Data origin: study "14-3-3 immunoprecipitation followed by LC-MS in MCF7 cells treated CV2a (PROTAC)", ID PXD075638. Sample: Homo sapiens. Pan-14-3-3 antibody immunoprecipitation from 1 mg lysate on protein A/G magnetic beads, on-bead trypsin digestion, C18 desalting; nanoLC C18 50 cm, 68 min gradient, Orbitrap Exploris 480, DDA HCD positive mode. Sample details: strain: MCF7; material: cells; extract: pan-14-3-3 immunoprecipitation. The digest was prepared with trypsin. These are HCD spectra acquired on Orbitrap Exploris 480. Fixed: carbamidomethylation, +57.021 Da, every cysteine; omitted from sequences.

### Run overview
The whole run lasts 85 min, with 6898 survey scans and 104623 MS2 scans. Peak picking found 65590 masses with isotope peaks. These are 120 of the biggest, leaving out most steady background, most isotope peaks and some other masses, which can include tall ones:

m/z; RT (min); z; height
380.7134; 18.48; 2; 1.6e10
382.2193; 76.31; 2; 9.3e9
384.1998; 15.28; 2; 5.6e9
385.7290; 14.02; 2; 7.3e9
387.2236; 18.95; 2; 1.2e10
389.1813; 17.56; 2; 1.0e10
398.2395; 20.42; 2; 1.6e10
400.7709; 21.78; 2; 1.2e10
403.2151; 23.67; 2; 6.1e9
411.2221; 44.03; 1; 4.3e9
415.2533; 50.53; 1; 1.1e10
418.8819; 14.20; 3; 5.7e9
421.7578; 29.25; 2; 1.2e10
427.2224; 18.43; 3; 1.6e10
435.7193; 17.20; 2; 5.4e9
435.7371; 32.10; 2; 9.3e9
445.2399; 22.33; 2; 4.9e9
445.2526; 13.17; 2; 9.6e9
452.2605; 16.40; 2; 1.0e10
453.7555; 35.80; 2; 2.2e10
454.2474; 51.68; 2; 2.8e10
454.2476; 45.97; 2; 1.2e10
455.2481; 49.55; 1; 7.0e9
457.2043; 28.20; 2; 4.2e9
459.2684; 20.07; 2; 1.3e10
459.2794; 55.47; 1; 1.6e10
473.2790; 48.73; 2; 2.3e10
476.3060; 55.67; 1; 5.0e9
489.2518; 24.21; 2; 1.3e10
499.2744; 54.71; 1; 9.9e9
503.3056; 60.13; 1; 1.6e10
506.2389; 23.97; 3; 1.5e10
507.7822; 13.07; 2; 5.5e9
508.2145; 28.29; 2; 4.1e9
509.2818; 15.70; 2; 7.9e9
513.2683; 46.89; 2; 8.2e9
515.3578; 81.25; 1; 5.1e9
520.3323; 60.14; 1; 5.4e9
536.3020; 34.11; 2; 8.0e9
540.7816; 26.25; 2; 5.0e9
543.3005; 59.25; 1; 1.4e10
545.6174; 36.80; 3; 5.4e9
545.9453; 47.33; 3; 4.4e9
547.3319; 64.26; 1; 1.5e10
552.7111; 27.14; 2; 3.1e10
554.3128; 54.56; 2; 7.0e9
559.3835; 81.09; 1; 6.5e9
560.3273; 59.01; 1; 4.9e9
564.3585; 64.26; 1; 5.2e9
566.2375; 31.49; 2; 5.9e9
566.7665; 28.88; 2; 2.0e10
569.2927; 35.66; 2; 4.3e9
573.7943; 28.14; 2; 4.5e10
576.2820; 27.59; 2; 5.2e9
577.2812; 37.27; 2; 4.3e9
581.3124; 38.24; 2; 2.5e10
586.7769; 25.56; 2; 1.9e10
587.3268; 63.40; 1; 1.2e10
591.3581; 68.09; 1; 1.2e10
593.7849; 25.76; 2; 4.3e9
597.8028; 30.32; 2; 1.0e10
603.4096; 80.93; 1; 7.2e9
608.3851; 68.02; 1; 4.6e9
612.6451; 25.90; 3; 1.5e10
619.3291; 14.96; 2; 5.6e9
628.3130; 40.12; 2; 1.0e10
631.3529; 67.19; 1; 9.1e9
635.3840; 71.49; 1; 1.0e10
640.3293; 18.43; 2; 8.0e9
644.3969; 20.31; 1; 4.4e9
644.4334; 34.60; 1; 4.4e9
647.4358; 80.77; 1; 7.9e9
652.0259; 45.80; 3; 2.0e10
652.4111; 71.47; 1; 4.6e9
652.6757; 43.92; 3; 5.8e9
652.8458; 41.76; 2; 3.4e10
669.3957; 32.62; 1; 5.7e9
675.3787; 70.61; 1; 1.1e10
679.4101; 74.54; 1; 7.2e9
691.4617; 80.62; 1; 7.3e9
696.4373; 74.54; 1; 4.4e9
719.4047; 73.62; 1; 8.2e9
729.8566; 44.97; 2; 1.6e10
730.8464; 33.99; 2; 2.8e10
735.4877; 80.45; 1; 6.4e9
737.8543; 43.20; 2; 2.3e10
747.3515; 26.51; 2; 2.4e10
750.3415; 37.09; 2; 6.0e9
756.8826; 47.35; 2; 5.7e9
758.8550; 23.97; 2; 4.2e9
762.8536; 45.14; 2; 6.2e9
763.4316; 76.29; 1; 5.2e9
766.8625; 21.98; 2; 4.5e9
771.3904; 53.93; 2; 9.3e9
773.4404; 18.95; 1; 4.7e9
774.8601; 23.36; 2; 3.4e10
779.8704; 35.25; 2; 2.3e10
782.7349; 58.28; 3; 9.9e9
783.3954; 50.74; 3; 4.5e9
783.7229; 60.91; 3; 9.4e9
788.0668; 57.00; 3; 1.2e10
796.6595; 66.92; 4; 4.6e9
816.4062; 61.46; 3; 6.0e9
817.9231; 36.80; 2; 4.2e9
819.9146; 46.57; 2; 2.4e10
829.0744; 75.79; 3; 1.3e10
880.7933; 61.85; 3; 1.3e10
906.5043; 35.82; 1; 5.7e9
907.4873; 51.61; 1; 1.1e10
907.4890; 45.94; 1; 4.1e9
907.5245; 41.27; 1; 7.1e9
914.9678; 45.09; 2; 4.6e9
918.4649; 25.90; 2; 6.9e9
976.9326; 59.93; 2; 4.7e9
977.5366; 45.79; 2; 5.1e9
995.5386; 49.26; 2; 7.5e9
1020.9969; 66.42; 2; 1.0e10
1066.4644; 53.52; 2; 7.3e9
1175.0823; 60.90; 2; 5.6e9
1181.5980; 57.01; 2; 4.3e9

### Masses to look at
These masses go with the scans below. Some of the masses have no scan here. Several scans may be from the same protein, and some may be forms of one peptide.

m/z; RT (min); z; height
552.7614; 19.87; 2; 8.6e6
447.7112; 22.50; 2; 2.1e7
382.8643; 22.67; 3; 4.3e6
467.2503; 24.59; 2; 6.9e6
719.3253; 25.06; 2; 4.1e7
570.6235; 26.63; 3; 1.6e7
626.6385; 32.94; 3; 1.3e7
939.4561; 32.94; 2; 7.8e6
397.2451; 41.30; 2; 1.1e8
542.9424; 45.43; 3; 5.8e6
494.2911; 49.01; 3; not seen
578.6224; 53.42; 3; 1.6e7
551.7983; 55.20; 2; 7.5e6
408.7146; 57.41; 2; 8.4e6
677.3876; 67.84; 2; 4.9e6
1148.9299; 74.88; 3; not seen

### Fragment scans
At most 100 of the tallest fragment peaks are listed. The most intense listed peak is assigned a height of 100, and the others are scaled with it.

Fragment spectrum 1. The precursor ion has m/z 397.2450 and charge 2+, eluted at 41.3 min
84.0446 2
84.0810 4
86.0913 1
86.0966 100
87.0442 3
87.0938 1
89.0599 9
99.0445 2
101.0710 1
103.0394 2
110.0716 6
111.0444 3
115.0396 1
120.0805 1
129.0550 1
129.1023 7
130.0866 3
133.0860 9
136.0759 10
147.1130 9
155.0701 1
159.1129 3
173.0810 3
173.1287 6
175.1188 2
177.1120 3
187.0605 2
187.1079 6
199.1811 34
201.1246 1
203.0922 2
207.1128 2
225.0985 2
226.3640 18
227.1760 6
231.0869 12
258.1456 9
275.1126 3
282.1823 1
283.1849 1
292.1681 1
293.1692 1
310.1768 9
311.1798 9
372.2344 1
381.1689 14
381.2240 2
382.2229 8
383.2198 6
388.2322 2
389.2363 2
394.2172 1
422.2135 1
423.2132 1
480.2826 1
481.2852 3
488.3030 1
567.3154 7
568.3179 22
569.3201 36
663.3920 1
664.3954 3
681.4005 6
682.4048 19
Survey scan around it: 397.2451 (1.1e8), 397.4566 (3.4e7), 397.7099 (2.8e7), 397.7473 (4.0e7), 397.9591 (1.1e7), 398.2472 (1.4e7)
Top hit: LLSLYGK
How sure: medium
Source protein: Isoform 4 of Carnitine O-palmitoyltransferase 1, muscle isoform (CPT1B, Q92523-4), if the peptide is right
Ions assigned: 147.1130 is y1, 480.2826 is y4, 567.3154 is y5, 227.1760 is b2, 129.1023 is y1-H2O, 130.0866 is y1-NH3, 187.1079 is y2-NH3, 199.1811 is a2, 388.2322 is precursor-H2O(2+), 84.0810 is imm K-NH3, 86.0966 is imm L/I, 136.0759 is imm Y

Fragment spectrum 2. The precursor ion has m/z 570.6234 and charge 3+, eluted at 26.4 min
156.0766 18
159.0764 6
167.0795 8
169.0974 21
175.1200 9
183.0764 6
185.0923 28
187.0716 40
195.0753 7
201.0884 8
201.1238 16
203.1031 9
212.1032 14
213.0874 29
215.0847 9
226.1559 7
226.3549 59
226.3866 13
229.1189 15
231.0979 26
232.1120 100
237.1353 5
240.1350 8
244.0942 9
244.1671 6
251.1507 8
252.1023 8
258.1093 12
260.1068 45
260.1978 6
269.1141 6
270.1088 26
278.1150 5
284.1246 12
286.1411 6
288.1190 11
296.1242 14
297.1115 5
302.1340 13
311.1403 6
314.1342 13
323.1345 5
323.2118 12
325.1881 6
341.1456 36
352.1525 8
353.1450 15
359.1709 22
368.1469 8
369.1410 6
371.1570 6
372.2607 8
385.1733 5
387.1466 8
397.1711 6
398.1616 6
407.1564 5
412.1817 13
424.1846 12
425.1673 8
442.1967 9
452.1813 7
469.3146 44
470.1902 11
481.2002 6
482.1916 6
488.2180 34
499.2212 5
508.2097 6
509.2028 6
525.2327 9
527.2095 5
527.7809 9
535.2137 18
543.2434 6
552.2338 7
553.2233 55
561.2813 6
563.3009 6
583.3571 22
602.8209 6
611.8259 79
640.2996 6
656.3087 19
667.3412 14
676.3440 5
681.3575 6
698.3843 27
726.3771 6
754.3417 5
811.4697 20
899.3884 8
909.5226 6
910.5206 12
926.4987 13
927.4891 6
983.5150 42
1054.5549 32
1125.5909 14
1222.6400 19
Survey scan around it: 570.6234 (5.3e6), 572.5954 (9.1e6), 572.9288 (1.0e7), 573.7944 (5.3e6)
Top hit: CVVEPAAGDLDNPPKK
How sure: high
Source protein: Inositol 1,4,5-trisphosphate-gated calcium channel ITPR3 (ITPR3, Q14573)
Ions assigned: 372.2607 is y3, 469.3146 is y4, 583.3571 is y5, 698.3843 is y6, 811.4697 is y7, 926.4987 is y8, 983.5150 is y9, 1054.5549 is y10, 527.7809 is y10(2+), 1125.5909 is y11, 563.3009 is y11(2+), 1222.6400 is y12, 611.8259 is y12(2+), 676.3440 is y13(2+), 260.1068 is b2, 488.2180 is b4, 656.3087 is b6, 899.3884 is b9, 681.3575 is y6-NH3, 602.8209 is y12-H2O(2+), 667.3412 is y13-H2O(2+), 232.1120 is a2, 240.1350 is internal PAA, 244.0942 is internal AGD, 286.1411 is internal GDL, 412.1817 is internal PAAGD, 424.1846 is internal DNPP

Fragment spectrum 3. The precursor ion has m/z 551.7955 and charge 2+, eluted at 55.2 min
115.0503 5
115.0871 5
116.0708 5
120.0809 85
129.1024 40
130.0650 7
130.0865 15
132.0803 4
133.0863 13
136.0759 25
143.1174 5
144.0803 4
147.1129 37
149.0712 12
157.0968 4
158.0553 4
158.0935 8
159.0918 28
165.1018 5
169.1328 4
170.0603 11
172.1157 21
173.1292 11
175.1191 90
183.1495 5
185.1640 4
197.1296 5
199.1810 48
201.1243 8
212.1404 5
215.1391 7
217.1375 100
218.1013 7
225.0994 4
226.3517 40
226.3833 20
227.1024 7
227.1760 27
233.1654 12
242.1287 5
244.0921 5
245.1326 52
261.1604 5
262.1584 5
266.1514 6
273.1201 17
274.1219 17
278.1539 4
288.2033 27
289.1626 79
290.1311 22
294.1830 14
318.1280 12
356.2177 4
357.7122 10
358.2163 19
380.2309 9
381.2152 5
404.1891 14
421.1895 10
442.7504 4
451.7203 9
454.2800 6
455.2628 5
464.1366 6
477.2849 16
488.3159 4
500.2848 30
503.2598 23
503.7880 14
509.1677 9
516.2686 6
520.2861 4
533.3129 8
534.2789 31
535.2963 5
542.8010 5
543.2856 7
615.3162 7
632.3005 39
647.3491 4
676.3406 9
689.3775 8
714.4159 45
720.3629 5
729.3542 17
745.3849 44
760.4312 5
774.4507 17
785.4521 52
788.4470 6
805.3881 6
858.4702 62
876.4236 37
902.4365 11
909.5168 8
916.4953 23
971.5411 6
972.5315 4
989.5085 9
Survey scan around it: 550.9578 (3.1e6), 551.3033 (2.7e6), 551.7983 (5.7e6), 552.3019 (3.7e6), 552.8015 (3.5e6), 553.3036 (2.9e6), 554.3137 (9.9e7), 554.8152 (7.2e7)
Top hit: LLFNDPDLR
How sure: fairly high
Source protein: Ribonuclease 3 (DROSHA, Q9NRR4)
Ions assigned: 175.1191 is y1, 288.2033 is y2, 500.2848 is y4, 615.3162 is y5, 729.3542 is y6, 876.4236 is y7, 989.5085 is y8, 227.1760 is b2, 158.0935 is y1-NH3, 199.1810 is a2, 543.2856 is precursor-NH3(2+), 120.0809 is imm F

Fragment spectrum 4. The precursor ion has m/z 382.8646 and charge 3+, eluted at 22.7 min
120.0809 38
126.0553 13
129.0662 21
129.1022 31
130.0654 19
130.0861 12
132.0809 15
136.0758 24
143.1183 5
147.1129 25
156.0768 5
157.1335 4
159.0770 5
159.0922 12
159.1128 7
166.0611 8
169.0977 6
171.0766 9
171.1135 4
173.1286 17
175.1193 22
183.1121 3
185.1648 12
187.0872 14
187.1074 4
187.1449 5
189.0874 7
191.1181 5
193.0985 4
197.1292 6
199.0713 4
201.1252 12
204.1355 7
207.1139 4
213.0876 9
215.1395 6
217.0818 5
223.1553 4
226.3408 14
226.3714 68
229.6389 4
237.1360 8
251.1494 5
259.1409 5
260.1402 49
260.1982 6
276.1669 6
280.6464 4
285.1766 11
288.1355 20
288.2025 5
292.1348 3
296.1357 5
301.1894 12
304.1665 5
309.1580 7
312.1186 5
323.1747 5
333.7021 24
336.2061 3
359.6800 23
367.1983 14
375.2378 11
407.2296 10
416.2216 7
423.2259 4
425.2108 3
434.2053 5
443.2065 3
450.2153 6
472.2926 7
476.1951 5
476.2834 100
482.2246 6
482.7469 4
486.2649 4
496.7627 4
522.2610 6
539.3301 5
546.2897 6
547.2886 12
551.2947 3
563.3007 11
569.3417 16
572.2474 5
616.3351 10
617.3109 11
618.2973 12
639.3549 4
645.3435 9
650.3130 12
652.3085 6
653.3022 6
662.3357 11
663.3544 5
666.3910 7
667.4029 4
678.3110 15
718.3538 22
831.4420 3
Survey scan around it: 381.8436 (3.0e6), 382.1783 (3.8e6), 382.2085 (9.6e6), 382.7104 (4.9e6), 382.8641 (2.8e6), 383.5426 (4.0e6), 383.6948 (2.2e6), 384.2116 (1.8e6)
Top hit: ESVITGHFEK
How sure: high
Source protein: Serine/threonine-protein kinase LMTK2 (LMTK2, Q8IWU2)
Ions assigned: 147.1129 is y1, 423.2259 is y3, 280.6464 is y4(2+), 617.3109 is y5, 309.1580 is y5(2+), 718.3538 is y6, 359.6800 is y6(2+), 831.4420 is y7, 416.2216 is y7(2+), 217.0818 is b2, 129.1022 is y1-H2O, 130.0861 is y1-NH3, 199.0713 is b2-H2O, 189.0874 is a2, 120.0809 is imm F

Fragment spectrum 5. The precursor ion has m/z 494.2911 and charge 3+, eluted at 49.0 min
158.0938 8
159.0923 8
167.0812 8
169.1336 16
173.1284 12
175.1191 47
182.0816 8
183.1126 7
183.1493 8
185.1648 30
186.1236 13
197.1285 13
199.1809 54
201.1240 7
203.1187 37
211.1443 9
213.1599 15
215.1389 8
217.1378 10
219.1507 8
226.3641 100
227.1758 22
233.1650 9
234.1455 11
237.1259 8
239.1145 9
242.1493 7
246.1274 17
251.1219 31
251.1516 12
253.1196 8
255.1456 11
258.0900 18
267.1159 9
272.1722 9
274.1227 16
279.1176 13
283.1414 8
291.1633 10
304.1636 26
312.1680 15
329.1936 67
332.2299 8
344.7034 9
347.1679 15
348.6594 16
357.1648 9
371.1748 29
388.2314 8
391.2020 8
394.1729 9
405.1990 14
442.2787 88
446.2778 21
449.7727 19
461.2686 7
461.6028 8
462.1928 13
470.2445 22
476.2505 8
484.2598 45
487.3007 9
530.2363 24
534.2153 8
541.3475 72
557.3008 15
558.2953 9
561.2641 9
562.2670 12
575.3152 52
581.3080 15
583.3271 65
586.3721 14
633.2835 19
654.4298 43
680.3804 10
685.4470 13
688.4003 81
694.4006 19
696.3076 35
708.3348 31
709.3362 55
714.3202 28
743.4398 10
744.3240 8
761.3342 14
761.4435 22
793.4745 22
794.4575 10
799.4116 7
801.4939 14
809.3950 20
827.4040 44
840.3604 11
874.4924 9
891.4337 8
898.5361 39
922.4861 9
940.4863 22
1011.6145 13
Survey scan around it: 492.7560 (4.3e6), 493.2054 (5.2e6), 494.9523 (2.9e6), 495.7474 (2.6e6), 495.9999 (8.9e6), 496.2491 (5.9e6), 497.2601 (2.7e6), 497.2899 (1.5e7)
Top hit: VPCILPIIENGKK
How sure: high
Source protein: ERBB receptor feedback inhibitor 1 (ERRFI1, Q9UJM3)
Ions assigned: 332.2299 is y3, 446.2778 is y4, 575.3152 is y5, 688.4003 is y6, 344.7034 is y6(2+), 898.5361 is y8, 449.7727 is y8(2+), 1011.6145 is y9, 461.2686 is y12(3+), 197.1285 is b2, 470.2445 is b4, 583.3271 is b5, 680.3804 is b6, 557.3008 is y5-H2O, 558.2953 is y5-NH3, 169.1336 is a2, 371.1748 is internal PCI, 484.2598 is internal PCIL, 694.4006 is internal PCILPI, 461.6028 is y12(3+) 13C
Likely co-fragmented peptide: FMFVDGDR [z=2] - 175.1191 is y1, 279.1176 is b2, 347.1679 is y3, 462.1928 is y4, 561.2641 is y5, 708.3348 is y6

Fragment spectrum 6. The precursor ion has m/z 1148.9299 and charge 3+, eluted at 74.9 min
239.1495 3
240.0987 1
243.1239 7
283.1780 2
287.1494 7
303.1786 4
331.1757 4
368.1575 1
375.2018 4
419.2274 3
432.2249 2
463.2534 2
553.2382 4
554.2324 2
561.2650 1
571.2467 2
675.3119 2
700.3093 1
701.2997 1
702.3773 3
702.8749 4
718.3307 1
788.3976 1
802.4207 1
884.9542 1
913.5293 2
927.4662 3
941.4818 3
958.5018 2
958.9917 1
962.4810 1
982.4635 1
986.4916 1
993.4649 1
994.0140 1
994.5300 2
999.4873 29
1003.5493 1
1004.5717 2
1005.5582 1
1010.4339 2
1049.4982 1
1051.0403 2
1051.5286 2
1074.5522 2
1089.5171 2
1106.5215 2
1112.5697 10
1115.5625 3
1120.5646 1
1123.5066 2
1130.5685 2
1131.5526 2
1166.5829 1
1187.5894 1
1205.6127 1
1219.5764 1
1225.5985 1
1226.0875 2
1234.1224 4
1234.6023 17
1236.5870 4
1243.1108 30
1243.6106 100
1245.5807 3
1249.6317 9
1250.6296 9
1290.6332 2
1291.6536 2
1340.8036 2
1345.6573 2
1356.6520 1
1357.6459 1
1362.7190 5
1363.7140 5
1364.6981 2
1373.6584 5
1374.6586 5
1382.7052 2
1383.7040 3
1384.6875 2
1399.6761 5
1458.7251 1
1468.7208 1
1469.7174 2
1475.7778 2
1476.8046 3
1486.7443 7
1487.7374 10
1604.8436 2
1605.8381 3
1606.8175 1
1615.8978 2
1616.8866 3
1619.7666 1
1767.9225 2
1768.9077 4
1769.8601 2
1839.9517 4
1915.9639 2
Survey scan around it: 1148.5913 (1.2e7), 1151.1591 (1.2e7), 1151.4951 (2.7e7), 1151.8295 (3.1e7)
Top hit: no peptide assigned

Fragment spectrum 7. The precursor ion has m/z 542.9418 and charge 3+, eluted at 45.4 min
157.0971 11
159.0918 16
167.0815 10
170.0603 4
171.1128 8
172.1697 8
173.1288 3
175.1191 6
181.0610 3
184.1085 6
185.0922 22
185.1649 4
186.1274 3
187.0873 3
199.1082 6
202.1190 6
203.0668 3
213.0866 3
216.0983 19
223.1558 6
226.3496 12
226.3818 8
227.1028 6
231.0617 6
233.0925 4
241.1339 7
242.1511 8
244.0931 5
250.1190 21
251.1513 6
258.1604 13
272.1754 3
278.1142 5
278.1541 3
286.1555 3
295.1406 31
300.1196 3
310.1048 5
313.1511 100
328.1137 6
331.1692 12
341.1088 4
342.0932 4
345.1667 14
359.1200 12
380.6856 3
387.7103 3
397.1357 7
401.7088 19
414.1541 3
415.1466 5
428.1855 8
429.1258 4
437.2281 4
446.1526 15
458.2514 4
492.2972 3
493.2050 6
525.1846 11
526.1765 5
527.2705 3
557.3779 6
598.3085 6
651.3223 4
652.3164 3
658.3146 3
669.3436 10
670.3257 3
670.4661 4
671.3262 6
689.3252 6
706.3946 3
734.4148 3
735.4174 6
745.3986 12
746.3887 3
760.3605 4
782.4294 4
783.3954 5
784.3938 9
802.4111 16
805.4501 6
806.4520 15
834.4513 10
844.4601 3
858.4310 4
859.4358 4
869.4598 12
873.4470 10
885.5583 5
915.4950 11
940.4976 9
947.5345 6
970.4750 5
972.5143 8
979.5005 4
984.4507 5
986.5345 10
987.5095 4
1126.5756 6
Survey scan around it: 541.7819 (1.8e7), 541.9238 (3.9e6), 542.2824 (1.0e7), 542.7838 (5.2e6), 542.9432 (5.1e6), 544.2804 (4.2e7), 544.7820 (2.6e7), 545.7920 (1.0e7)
Top hit: WVSQWASLAANHTR
How sure: fairly high
Source protein: Centrosomal protein of 170 kDa (CEP170, Q5SW79)
Ions assigned: 175.1191 is y1, 527.2705 is y4, 598.3085 is y5, 669.3436 is y6, 782.4294 is y7, 869.4598 is y8, 940.4976 is y9, 1126.5756 is y10, 286.1555 is b2, 652.3164 is y6-NH3, 258.1604 is a2, 159.0918 is imm W

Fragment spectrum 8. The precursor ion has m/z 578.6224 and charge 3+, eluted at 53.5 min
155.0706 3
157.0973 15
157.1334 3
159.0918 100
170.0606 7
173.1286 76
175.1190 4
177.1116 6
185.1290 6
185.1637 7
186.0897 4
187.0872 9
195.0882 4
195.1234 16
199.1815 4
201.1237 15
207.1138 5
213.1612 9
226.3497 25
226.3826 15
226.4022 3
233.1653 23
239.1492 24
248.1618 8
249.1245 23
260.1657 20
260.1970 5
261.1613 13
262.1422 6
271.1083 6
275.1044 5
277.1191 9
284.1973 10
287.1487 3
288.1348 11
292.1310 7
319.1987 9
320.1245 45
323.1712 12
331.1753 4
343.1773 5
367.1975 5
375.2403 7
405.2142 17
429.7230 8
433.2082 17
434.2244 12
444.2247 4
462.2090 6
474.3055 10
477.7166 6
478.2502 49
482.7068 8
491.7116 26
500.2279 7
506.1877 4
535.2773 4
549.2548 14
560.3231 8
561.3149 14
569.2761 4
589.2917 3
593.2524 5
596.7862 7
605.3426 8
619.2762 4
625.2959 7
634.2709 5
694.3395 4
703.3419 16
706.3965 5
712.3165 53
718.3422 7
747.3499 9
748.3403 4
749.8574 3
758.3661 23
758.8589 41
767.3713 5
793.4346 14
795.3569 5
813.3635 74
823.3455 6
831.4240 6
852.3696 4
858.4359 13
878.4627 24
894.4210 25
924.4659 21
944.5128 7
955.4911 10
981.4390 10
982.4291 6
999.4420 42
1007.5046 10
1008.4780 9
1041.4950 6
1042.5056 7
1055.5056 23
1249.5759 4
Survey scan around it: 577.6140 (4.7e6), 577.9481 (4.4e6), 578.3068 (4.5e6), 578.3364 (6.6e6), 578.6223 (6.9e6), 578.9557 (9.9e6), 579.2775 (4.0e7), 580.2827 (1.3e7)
Top hit: SIQGVGHMMSTMVLSR
How sure: high
Source protein: Inositol 1,4,5-trisphosphate-gated calcium channel ITPR3 (ITPR3, Q14573)
Ions assigned: 175.1190 is y1, 474.3055 is y4, 605.3426 is y5, 706.3965 is y6, 924.4659 is y8, 1055.5056 is y9, 596.7862 is y10(2+), 1249.5759 is y11, 625.2959 is y11(2+), 703.3419 is y13(2+), 767.3713 is y14(2+), 201.1237 is b2, 694.3395 is y13-H2O(2+), 758.3661 is y14-H2O(2+), 758.8589 is y14-NH3(2+), 331.1753 is b7-H2O(2+), 173.1286 is a2

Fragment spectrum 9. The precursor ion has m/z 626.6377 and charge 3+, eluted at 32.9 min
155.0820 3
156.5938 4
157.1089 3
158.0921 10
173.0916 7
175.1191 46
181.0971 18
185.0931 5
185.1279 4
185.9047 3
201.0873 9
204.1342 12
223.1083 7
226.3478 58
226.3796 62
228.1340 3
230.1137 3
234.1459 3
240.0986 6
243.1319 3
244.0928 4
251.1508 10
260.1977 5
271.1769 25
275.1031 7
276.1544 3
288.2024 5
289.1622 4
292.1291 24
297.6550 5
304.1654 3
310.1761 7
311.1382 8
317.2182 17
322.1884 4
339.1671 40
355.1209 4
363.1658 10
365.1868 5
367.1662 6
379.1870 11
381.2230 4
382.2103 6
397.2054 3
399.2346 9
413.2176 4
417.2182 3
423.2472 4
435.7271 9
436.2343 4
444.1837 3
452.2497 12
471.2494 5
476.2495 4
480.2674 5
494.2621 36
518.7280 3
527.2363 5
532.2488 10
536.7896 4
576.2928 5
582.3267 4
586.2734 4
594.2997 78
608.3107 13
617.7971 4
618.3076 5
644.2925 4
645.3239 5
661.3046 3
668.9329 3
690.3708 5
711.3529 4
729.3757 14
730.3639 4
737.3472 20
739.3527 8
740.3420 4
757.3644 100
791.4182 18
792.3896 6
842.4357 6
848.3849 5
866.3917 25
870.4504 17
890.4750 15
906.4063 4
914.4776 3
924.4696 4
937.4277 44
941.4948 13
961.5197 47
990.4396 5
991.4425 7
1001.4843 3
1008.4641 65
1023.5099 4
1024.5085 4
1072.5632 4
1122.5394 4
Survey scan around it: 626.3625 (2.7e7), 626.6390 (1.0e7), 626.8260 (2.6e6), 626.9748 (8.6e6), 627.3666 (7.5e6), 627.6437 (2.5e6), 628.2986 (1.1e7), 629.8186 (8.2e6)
Top hit: HLATGNYLAAEENPSYK
How sure: high
Source protein: Inositol 1,4,5-trisphosphate-gated calcium channel ITPR3 (ITPR3, Q14573)
Ions assigned: 310.1761 is y2, 397.2054 is y3, 494.2621 is y4, 608.3107 is y5, 737.3472 is y6, 866.3917 is y7, 937.4277 is y8, 1008.4641 is y9, 251.1508 is b2, 322.1884 is b3, 594.2997 is b6, 297.6550 is b6(2+), 757.3644 is b7, 379.1870 is b7(2+), 870.4504 is b8, 435.7271 is b8(2+), 941.4948 is b9, 471.2494 is b9(2+), 476.2495 is y4-H2O, 848.3849 is y7-H2O, 991.4425 is y9-NH3, 576.2928 is b6-H2O, 739.3527 is b7-H2O, 740.3420 is b7-NH3, 924.4696 is b9-NH3, 155.0820 is internal AT-H2O, 173.0916 is internal AT, 185.0931 is internal PS, 185.1279 is internal LA, 201.0873 is internal AE, 230.1137 is internal ATG, 244.0928 is internal EN

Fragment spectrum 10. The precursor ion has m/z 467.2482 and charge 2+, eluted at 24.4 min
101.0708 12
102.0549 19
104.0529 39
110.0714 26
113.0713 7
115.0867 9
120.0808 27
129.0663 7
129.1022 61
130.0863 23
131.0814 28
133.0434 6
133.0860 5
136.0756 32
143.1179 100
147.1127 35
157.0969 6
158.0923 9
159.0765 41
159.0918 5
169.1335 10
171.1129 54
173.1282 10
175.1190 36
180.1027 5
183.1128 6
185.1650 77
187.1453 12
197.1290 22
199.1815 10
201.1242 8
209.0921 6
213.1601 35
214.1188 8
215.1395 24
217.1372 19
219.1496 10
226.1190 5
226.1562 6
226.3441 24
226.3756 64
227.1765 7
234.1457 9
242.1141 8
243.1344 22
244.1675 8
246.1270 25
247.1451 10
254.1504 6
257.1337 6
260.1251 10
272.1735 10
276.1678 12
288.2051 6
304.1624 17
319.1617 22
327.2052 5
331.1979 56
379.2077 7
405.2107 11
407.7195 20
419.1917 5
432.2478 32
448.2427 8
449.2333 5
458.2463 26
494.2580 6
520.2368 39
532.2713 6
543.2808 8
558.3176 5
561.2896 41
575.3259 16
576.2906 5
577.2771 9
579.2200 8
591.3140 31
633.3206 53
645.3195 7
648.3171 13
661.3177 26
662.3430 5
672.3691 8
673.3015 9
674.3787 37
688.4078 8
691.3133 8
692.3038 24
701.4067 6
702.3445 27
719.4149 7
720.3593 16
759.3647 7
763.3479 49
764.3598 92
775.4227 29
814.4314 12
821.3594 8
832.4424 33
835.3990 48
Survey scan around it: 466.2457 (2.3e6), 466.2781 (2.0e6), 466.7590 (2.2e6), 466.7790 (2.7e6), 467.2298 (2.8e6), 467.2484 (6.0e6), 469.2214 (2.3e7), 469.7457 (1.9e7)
Top hit: TGTLELGDK
How sure: high
Source protein: Glutamate receptor-interacting protein 1 (GRIP1, Q9Y3R0)
Ions assigned: 147.1127 is y1, 319.1617 is y3, 432.2478 is y4, 561.2896 is y5, 674.3787 is y6, 775.4227 is y7, 832.4424 is y8, 159.0765 is b2, 260.1251 is b3, 672.3691 is b7, 129.1022 is y1-H2O, 130.0863 is y1-NH3, 543.2808 is y5-H2O, 379.2077 is y7-H2O(2+), 814.4314 is y8-H2O, 407.7195 is y8-H2O(2+), 242.1141 is b3-H2O, 131.0814 is a2, 458.2463 is precursor-H2O(2+), 102.0549 is imm E

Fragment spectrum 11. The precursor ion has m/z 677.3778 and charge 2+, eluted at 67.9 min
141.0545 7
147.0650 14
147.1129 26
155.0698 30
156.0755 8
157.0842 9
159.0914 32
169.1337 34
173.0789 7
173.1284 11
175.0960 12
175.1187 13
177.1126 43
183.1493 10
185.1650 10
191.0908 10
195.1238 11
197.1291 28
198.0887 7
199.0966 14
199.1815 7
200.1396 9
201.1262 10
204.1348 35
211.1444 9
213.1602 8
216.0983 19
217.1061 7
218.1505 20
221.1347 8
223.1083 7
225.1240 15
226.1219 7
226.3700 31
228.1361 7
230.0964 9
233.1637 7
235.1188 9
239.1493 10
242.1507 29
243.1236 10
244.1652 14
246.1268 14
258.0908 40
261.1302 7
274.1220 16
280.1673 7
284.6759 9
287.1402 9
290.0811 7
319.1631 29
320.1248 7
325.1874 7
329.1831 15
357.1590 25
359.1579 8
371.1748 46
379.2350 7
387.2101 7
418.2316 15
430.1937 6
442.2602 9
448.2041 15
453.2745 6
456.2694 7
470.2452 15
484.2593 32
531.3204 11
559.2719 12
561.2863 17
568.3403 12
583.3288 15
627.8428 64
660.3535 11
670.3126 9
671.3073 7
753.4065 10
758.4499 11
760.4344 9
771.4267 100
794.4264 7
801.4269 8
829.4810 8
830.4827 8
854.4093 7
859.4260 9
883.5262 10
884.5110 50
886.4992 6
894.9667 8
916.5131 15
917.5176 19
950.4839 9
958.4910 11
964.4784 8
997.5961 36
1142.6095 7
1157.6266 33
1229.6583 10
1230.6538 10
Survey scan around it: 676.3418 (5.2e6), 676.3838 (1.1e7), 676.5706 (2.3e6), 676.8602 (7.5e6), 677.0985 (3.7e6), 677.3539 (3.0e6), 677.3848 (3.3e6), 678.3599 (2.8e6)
Against scan 5, this peptide measures about 127.11 Da lighter. Recurring here: that scan's b2, b4 and b5. Shifted by that mass: that scan's y4 to 319.1631 (y3 here), y5 to 448.2041 (y4 here), y6 to 561.2863 (y5 here), y8 to 771.4267 (y7 here), y9 to 884.5110 (y8 here).
Top hit: VPCILPIIEN(deam)GK
How sure: high
Source protein: ERBB receptor feedback inhibitor 1 (ERRFI1, Q9UJM3)
Ions assigned: 147.1129 is y1, 204.1348 is y2, 319.1631 is y3, 448.2041 is y4, 561.2863 is y5, 771.4267 is y7, 884.5110 is y8, 997.5961 is y9, 1157.6266 is y10, 627.8428 is y11(2+), 197.1291 is b2, 357.1590 is b3, 470.2452 is b4, 583.3288 is b5, 430.1937 is y4-H2O, 169.1337 is a2, 371.1748 is internal PCI, 387.2101 is internal CIL, 453.2745 is internal PIIE, 484.2593 is internal PCIL

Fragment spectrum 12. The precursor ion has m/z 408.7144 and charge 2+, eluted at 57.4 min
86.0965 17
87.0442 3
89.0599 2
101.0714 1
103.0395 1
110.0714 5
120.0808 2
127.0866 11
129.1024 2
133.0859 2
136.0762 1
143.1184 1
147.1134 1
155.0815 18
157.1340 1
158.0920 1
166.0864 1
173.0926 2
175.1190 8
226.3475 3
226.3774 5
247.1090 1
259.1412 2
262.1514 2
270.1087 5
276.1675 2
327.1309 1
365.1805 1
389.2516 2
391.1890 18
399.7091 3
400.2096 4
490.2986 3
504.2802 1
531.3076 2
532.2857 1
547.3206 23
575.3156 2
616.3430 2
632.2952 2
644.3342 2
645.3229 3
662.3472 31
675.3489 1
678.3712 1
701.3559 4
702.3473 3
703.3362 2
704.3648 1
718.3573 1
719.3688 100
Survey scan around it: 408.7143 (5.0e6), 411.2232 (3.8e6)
Top hit: PGSAIDTR
How sure: high
Source protein: Centrosomal protein of 170 kDa (CEP170, Q5SW79)
Ions assigned: 175.1190 is y1, 276.1675 is y2, 504.2802 is y4, 575.3156 is y5, 662.3472 is y6, 719.3688 is y7, 155.0815 is b2, 158.0920 is y1-NH3, 259.1412 is y2-NH3, 644.3342 is y6-H2O, 645.3229 is y6-NH3, 701.3559 is y7-H2O, 702.3473 is y7-NH3, 127.0866 is a2, 399.7091 is precursor-H2O(2+), 86.0965 is imm L/I

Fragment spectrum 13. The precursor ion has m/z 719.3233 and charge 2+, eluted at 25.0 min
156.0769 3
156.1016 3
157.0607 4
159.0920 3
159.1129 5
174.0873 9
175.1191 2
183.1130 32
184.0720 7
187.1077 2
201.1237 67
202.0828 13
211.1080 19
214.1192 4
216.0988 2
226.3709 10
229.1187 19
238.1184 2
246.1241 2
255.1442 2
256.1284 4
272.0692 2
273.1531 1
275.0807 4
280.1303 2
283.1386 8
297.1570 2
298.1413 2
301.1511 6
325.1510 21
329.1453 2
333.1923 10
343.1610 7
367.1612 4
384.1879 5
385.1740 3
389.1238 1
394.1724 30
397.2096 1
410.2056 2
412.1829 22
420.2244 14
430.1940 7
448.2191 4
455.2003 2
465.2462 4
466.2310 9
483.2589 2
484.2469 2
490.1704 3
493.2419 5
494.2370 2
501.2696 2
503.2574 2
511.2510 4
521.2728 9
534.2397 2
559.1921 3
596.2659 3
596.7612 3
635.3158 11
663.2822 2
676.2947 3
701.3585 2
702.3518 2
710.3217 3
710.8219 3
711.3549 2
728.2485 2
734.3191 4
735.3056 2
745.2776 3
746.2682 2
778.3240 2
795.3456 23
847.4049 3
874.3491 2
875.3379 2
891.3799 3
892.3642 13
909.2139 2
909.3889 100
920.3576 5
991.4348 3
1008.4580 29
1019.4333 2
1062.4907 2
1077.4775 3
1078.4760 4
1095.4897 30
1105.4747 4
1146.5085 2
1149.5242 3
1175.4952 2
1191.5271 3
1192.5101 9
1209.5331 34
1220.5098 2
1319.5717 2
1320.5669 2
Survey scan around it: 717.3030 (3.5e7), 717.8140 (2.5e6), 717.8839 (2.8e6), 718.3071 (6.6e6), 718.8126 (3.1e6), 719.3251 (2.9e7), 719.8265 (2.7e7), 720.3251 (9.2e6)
Top hit: EVNSVNCNTSWK
How sure: high
Source protein: Inositol 1,4,5-trisphosphate-gated calcium channel ITPR3 (ITPR3, Q14573) (or a close relative)
Ions assigned: 333.1923 is y2, 420.2244 is y3, 521.2728 is y4, 635.3158 is y5, 795.3456 is y6, 909.3889 is y7, 455.2003 is y7(2+), 1008.4580 is y8, 1095.4897 is y9, 1209.5331 is y10, 229.1187 is b2, 343.1610 is b3, 430.1940 is b4, 503.2574 is y4-H2O, 778.3240 is y6-NH3, 891.3799 is y7-H2O, 892.3642 is y7-NH3, 991.4348 is y8-NH3, 1077.4775 is y9-H2O, 1191.5271 is y10-H2O, 1192.5101 is y10-NH3, 596.2659 is y10-H2O(2+), 596.7612 is y10-NH3(2+), 211.1080 is b2-H2O, 325.1510 is b3-H2O, 412.1829 is b4-H2O, 511.2510 is b5-H2O, 201.1237 is a2, 710.3217 is precursor-H2O(2+), 159.1129 is internal SV-CO, 174.0873 is internal NS-CO, 184.0720 is internal NS-H2O, 187.1077 is internal SV, 202.0828 is internal NS, 214.1192 is internal VN, 216.0988 is internal NT, 275.0807 is internal NC, 283.1386 is internal VNS-H2O, 301.1511 is internal VNS, 389.1238 is internal NCN, 490.1704 is internal NCNT, 159.0920 is imm W, 710.8219 is precursor-H2O(2+) 13C, 1078.4760 is y9-H2O 13C

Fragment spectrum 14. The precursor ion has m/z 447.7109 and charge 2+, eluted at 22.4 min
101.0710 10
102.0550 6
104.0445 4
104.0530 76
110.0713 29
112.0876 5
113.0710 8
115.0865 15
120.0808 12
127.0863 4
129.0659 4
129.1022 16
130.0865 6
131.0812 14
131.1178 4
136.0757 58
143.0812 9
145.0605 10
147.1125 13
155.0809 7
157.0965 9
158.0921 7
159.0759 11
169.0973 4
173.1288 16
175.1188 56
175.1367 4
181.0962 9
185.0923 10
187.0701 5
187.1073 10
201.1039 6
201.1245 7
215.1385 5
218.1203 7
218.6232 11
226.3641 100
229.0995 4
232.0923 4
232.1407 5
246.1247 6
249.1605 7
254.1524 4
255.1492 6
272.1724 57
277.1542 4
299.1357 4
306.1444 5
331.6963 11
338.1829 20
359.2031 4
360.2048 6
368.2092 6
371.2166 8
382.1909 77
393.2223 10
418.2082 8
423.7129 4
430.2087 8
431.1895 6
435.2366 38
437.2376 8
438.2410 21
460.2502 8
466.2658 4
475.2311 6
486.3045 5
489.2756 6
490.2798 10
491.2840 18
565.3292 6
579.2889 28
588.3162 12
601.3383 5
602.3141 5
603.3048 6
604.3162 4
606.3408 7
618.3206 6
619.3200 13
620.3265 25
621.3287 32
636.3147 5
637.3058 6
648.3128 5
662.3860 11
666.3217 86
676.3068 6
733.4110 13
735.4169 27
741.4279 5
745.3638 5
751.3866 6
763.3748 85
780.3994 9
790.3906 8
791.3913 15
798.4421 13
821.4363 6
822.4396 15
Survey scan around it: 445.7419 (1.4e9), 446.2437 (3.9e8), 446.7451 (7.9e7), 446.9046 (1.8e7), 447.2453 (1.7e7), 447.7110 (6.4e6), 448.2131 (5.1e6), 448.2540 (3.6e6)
Top hit: MPSGEFAR
How sure: medium
Source protein: Proliferating cell nuclear antigen (PCNA, P12004), if the peptide is right
Ions assigned: 175.1188 is y1, 393.2223 is y3, 579.2889 is y5, 666.3217 is y6, 763.3748 is y7, 382.1909 is y7(2+), 229.0995 is b2, 158.0921 is y1-NH3, 648.3128 is y6-H2O, 745.3638 is y7-H2O, 201.1039 is a2, 102.0550 is imm E, 104.0530 is imm M, 112.0876 is imm R-NH3, 120.0808 is imm F

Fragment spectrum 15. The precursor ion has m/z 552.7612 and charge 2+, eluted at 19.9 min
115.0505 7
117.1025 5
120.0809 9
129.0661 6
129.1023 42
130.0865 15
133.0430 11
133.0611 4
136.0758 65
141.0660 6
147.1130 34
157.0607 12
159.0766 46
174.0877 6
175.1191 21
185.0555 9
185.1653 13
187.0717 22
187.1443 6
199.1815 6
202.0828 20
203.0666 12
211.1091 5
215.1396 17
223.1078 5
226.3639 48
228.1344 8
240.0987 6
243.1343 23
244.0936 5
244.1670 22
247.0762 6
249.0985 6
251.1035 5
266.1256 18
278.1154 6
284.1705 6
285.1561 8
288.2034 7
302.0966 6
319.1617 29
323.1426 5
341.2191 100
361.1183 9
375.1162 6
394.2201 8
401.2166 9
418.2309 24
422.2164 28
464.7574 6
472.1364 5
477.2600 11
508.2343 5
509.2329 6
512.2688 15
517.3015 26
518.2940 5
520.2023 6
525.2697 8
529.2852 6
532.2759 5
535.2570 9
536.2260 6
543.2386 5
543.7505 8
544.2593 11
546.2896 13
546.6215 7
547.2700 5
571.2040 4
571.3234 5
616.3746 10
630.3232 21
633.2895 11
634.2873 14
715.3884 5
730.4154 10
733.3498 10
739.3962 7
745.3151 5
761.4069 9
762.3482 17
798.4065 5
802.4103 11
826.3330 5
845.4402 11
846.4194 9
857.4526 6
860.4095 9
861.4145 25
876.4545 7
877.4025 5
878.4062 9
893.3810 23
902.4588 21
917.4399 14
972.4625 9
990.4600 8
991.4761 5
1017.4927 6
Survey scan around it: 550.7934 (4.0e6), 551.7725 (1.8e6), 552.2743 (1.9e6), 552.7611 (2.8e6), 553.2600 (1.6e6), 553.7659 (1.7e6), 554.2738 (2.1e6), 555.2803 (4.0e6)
Top hit: SN(deam)GDNVVVGDK
How sure: high
Source protein: Inositol 1,4,5-trisphosphate-gated calcium channel ITPR3 (ITPR3, Q14573)
Ions assigned: 147.1130 is y1, 319.1617 is y3, 418.2309 is y4, 517.3015 is y5, 616.3746 is y6, 730.4154 is y7, 845.4402 is y8, 902.4588 is y9, 1017.4927 is y10, 203.0666 is b2, 375.1162 is b4, 129.1023 is y1-H2O, 130.0865 is y1-NH3, 185.0555 is b2-H2O, 472.1364 is b5-NH3, 571.2040 is b6-NH3, 543.7505 is precursor-H2O(2+), 544.2593 is precursor-NH3(2+)

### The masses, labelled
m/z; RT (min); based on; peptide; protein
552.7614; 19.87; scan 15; SN(deam)GDNVVVGDK; ITPR3
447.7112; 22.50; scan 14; MPSGEFAR (uncertain); PCNA, if the peptide is right
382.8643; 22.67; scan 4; ESVITGHFEK; LMTK2
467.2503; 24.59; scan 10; TGTLELGDK; GRIP1
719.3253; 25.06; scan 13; EVNSVNCNTSWK; ITPR3 (or a close relative)
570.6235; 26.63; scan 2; CVVEPAAGDLDNPPKK; ITPR3
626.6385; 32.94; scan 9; HLATGNYLAAEENPSYK; ITPR3
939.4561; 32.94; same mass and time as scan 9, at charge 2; HLATGNYLAAEENPSYK; ITPR3
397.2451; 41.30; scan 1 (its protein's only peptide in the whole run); LLSLYGK (uncertain); CPT1B, if the peptide is right (rests on one peptide)
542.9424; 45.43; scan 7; WVSQWASLAANHTR; CEP170
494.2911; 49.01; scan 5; VPCILPIIENGKK; ERRFI1
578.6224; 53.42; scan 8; SIQGVGHMMSTMVLSR; ITPR3
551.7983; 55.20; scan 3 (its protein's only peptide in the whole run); LLFNDPDLR; DROSHA (rests on one peptide)
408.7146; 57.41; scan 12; PGSAIDTR; CEP170
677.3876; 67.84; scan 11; VPCILPIIEN(deam)GK; ERRFI1
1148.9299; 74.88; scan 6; unassigned; -

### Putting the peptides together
- Scans 2, 8, 9, 13 and 15: 5 peptides of Inositol 1,4,5-trisphosphate-gated calcium channel ITPR3 (ITPR3, Q14573). These scans cover residues 36-51, 172-182, 209-220, 308-324 and 916-931 of its 2671 residues. 1 of the peptides could also come from a close relative.
- Scans 5 and 11: 2 peptides of ERBB receptor feedback inhibitor 1 (ERRFI1, Q9UJM3). These scans cover residues 376-388 of its 462 residues.
- Scans 7 and 12: 2 peptides of Centrosomal protein of 170 kDa (CEP170, Q5SW79). These scans cover residues 583-596 and 1344-1351 of its 1584 residues.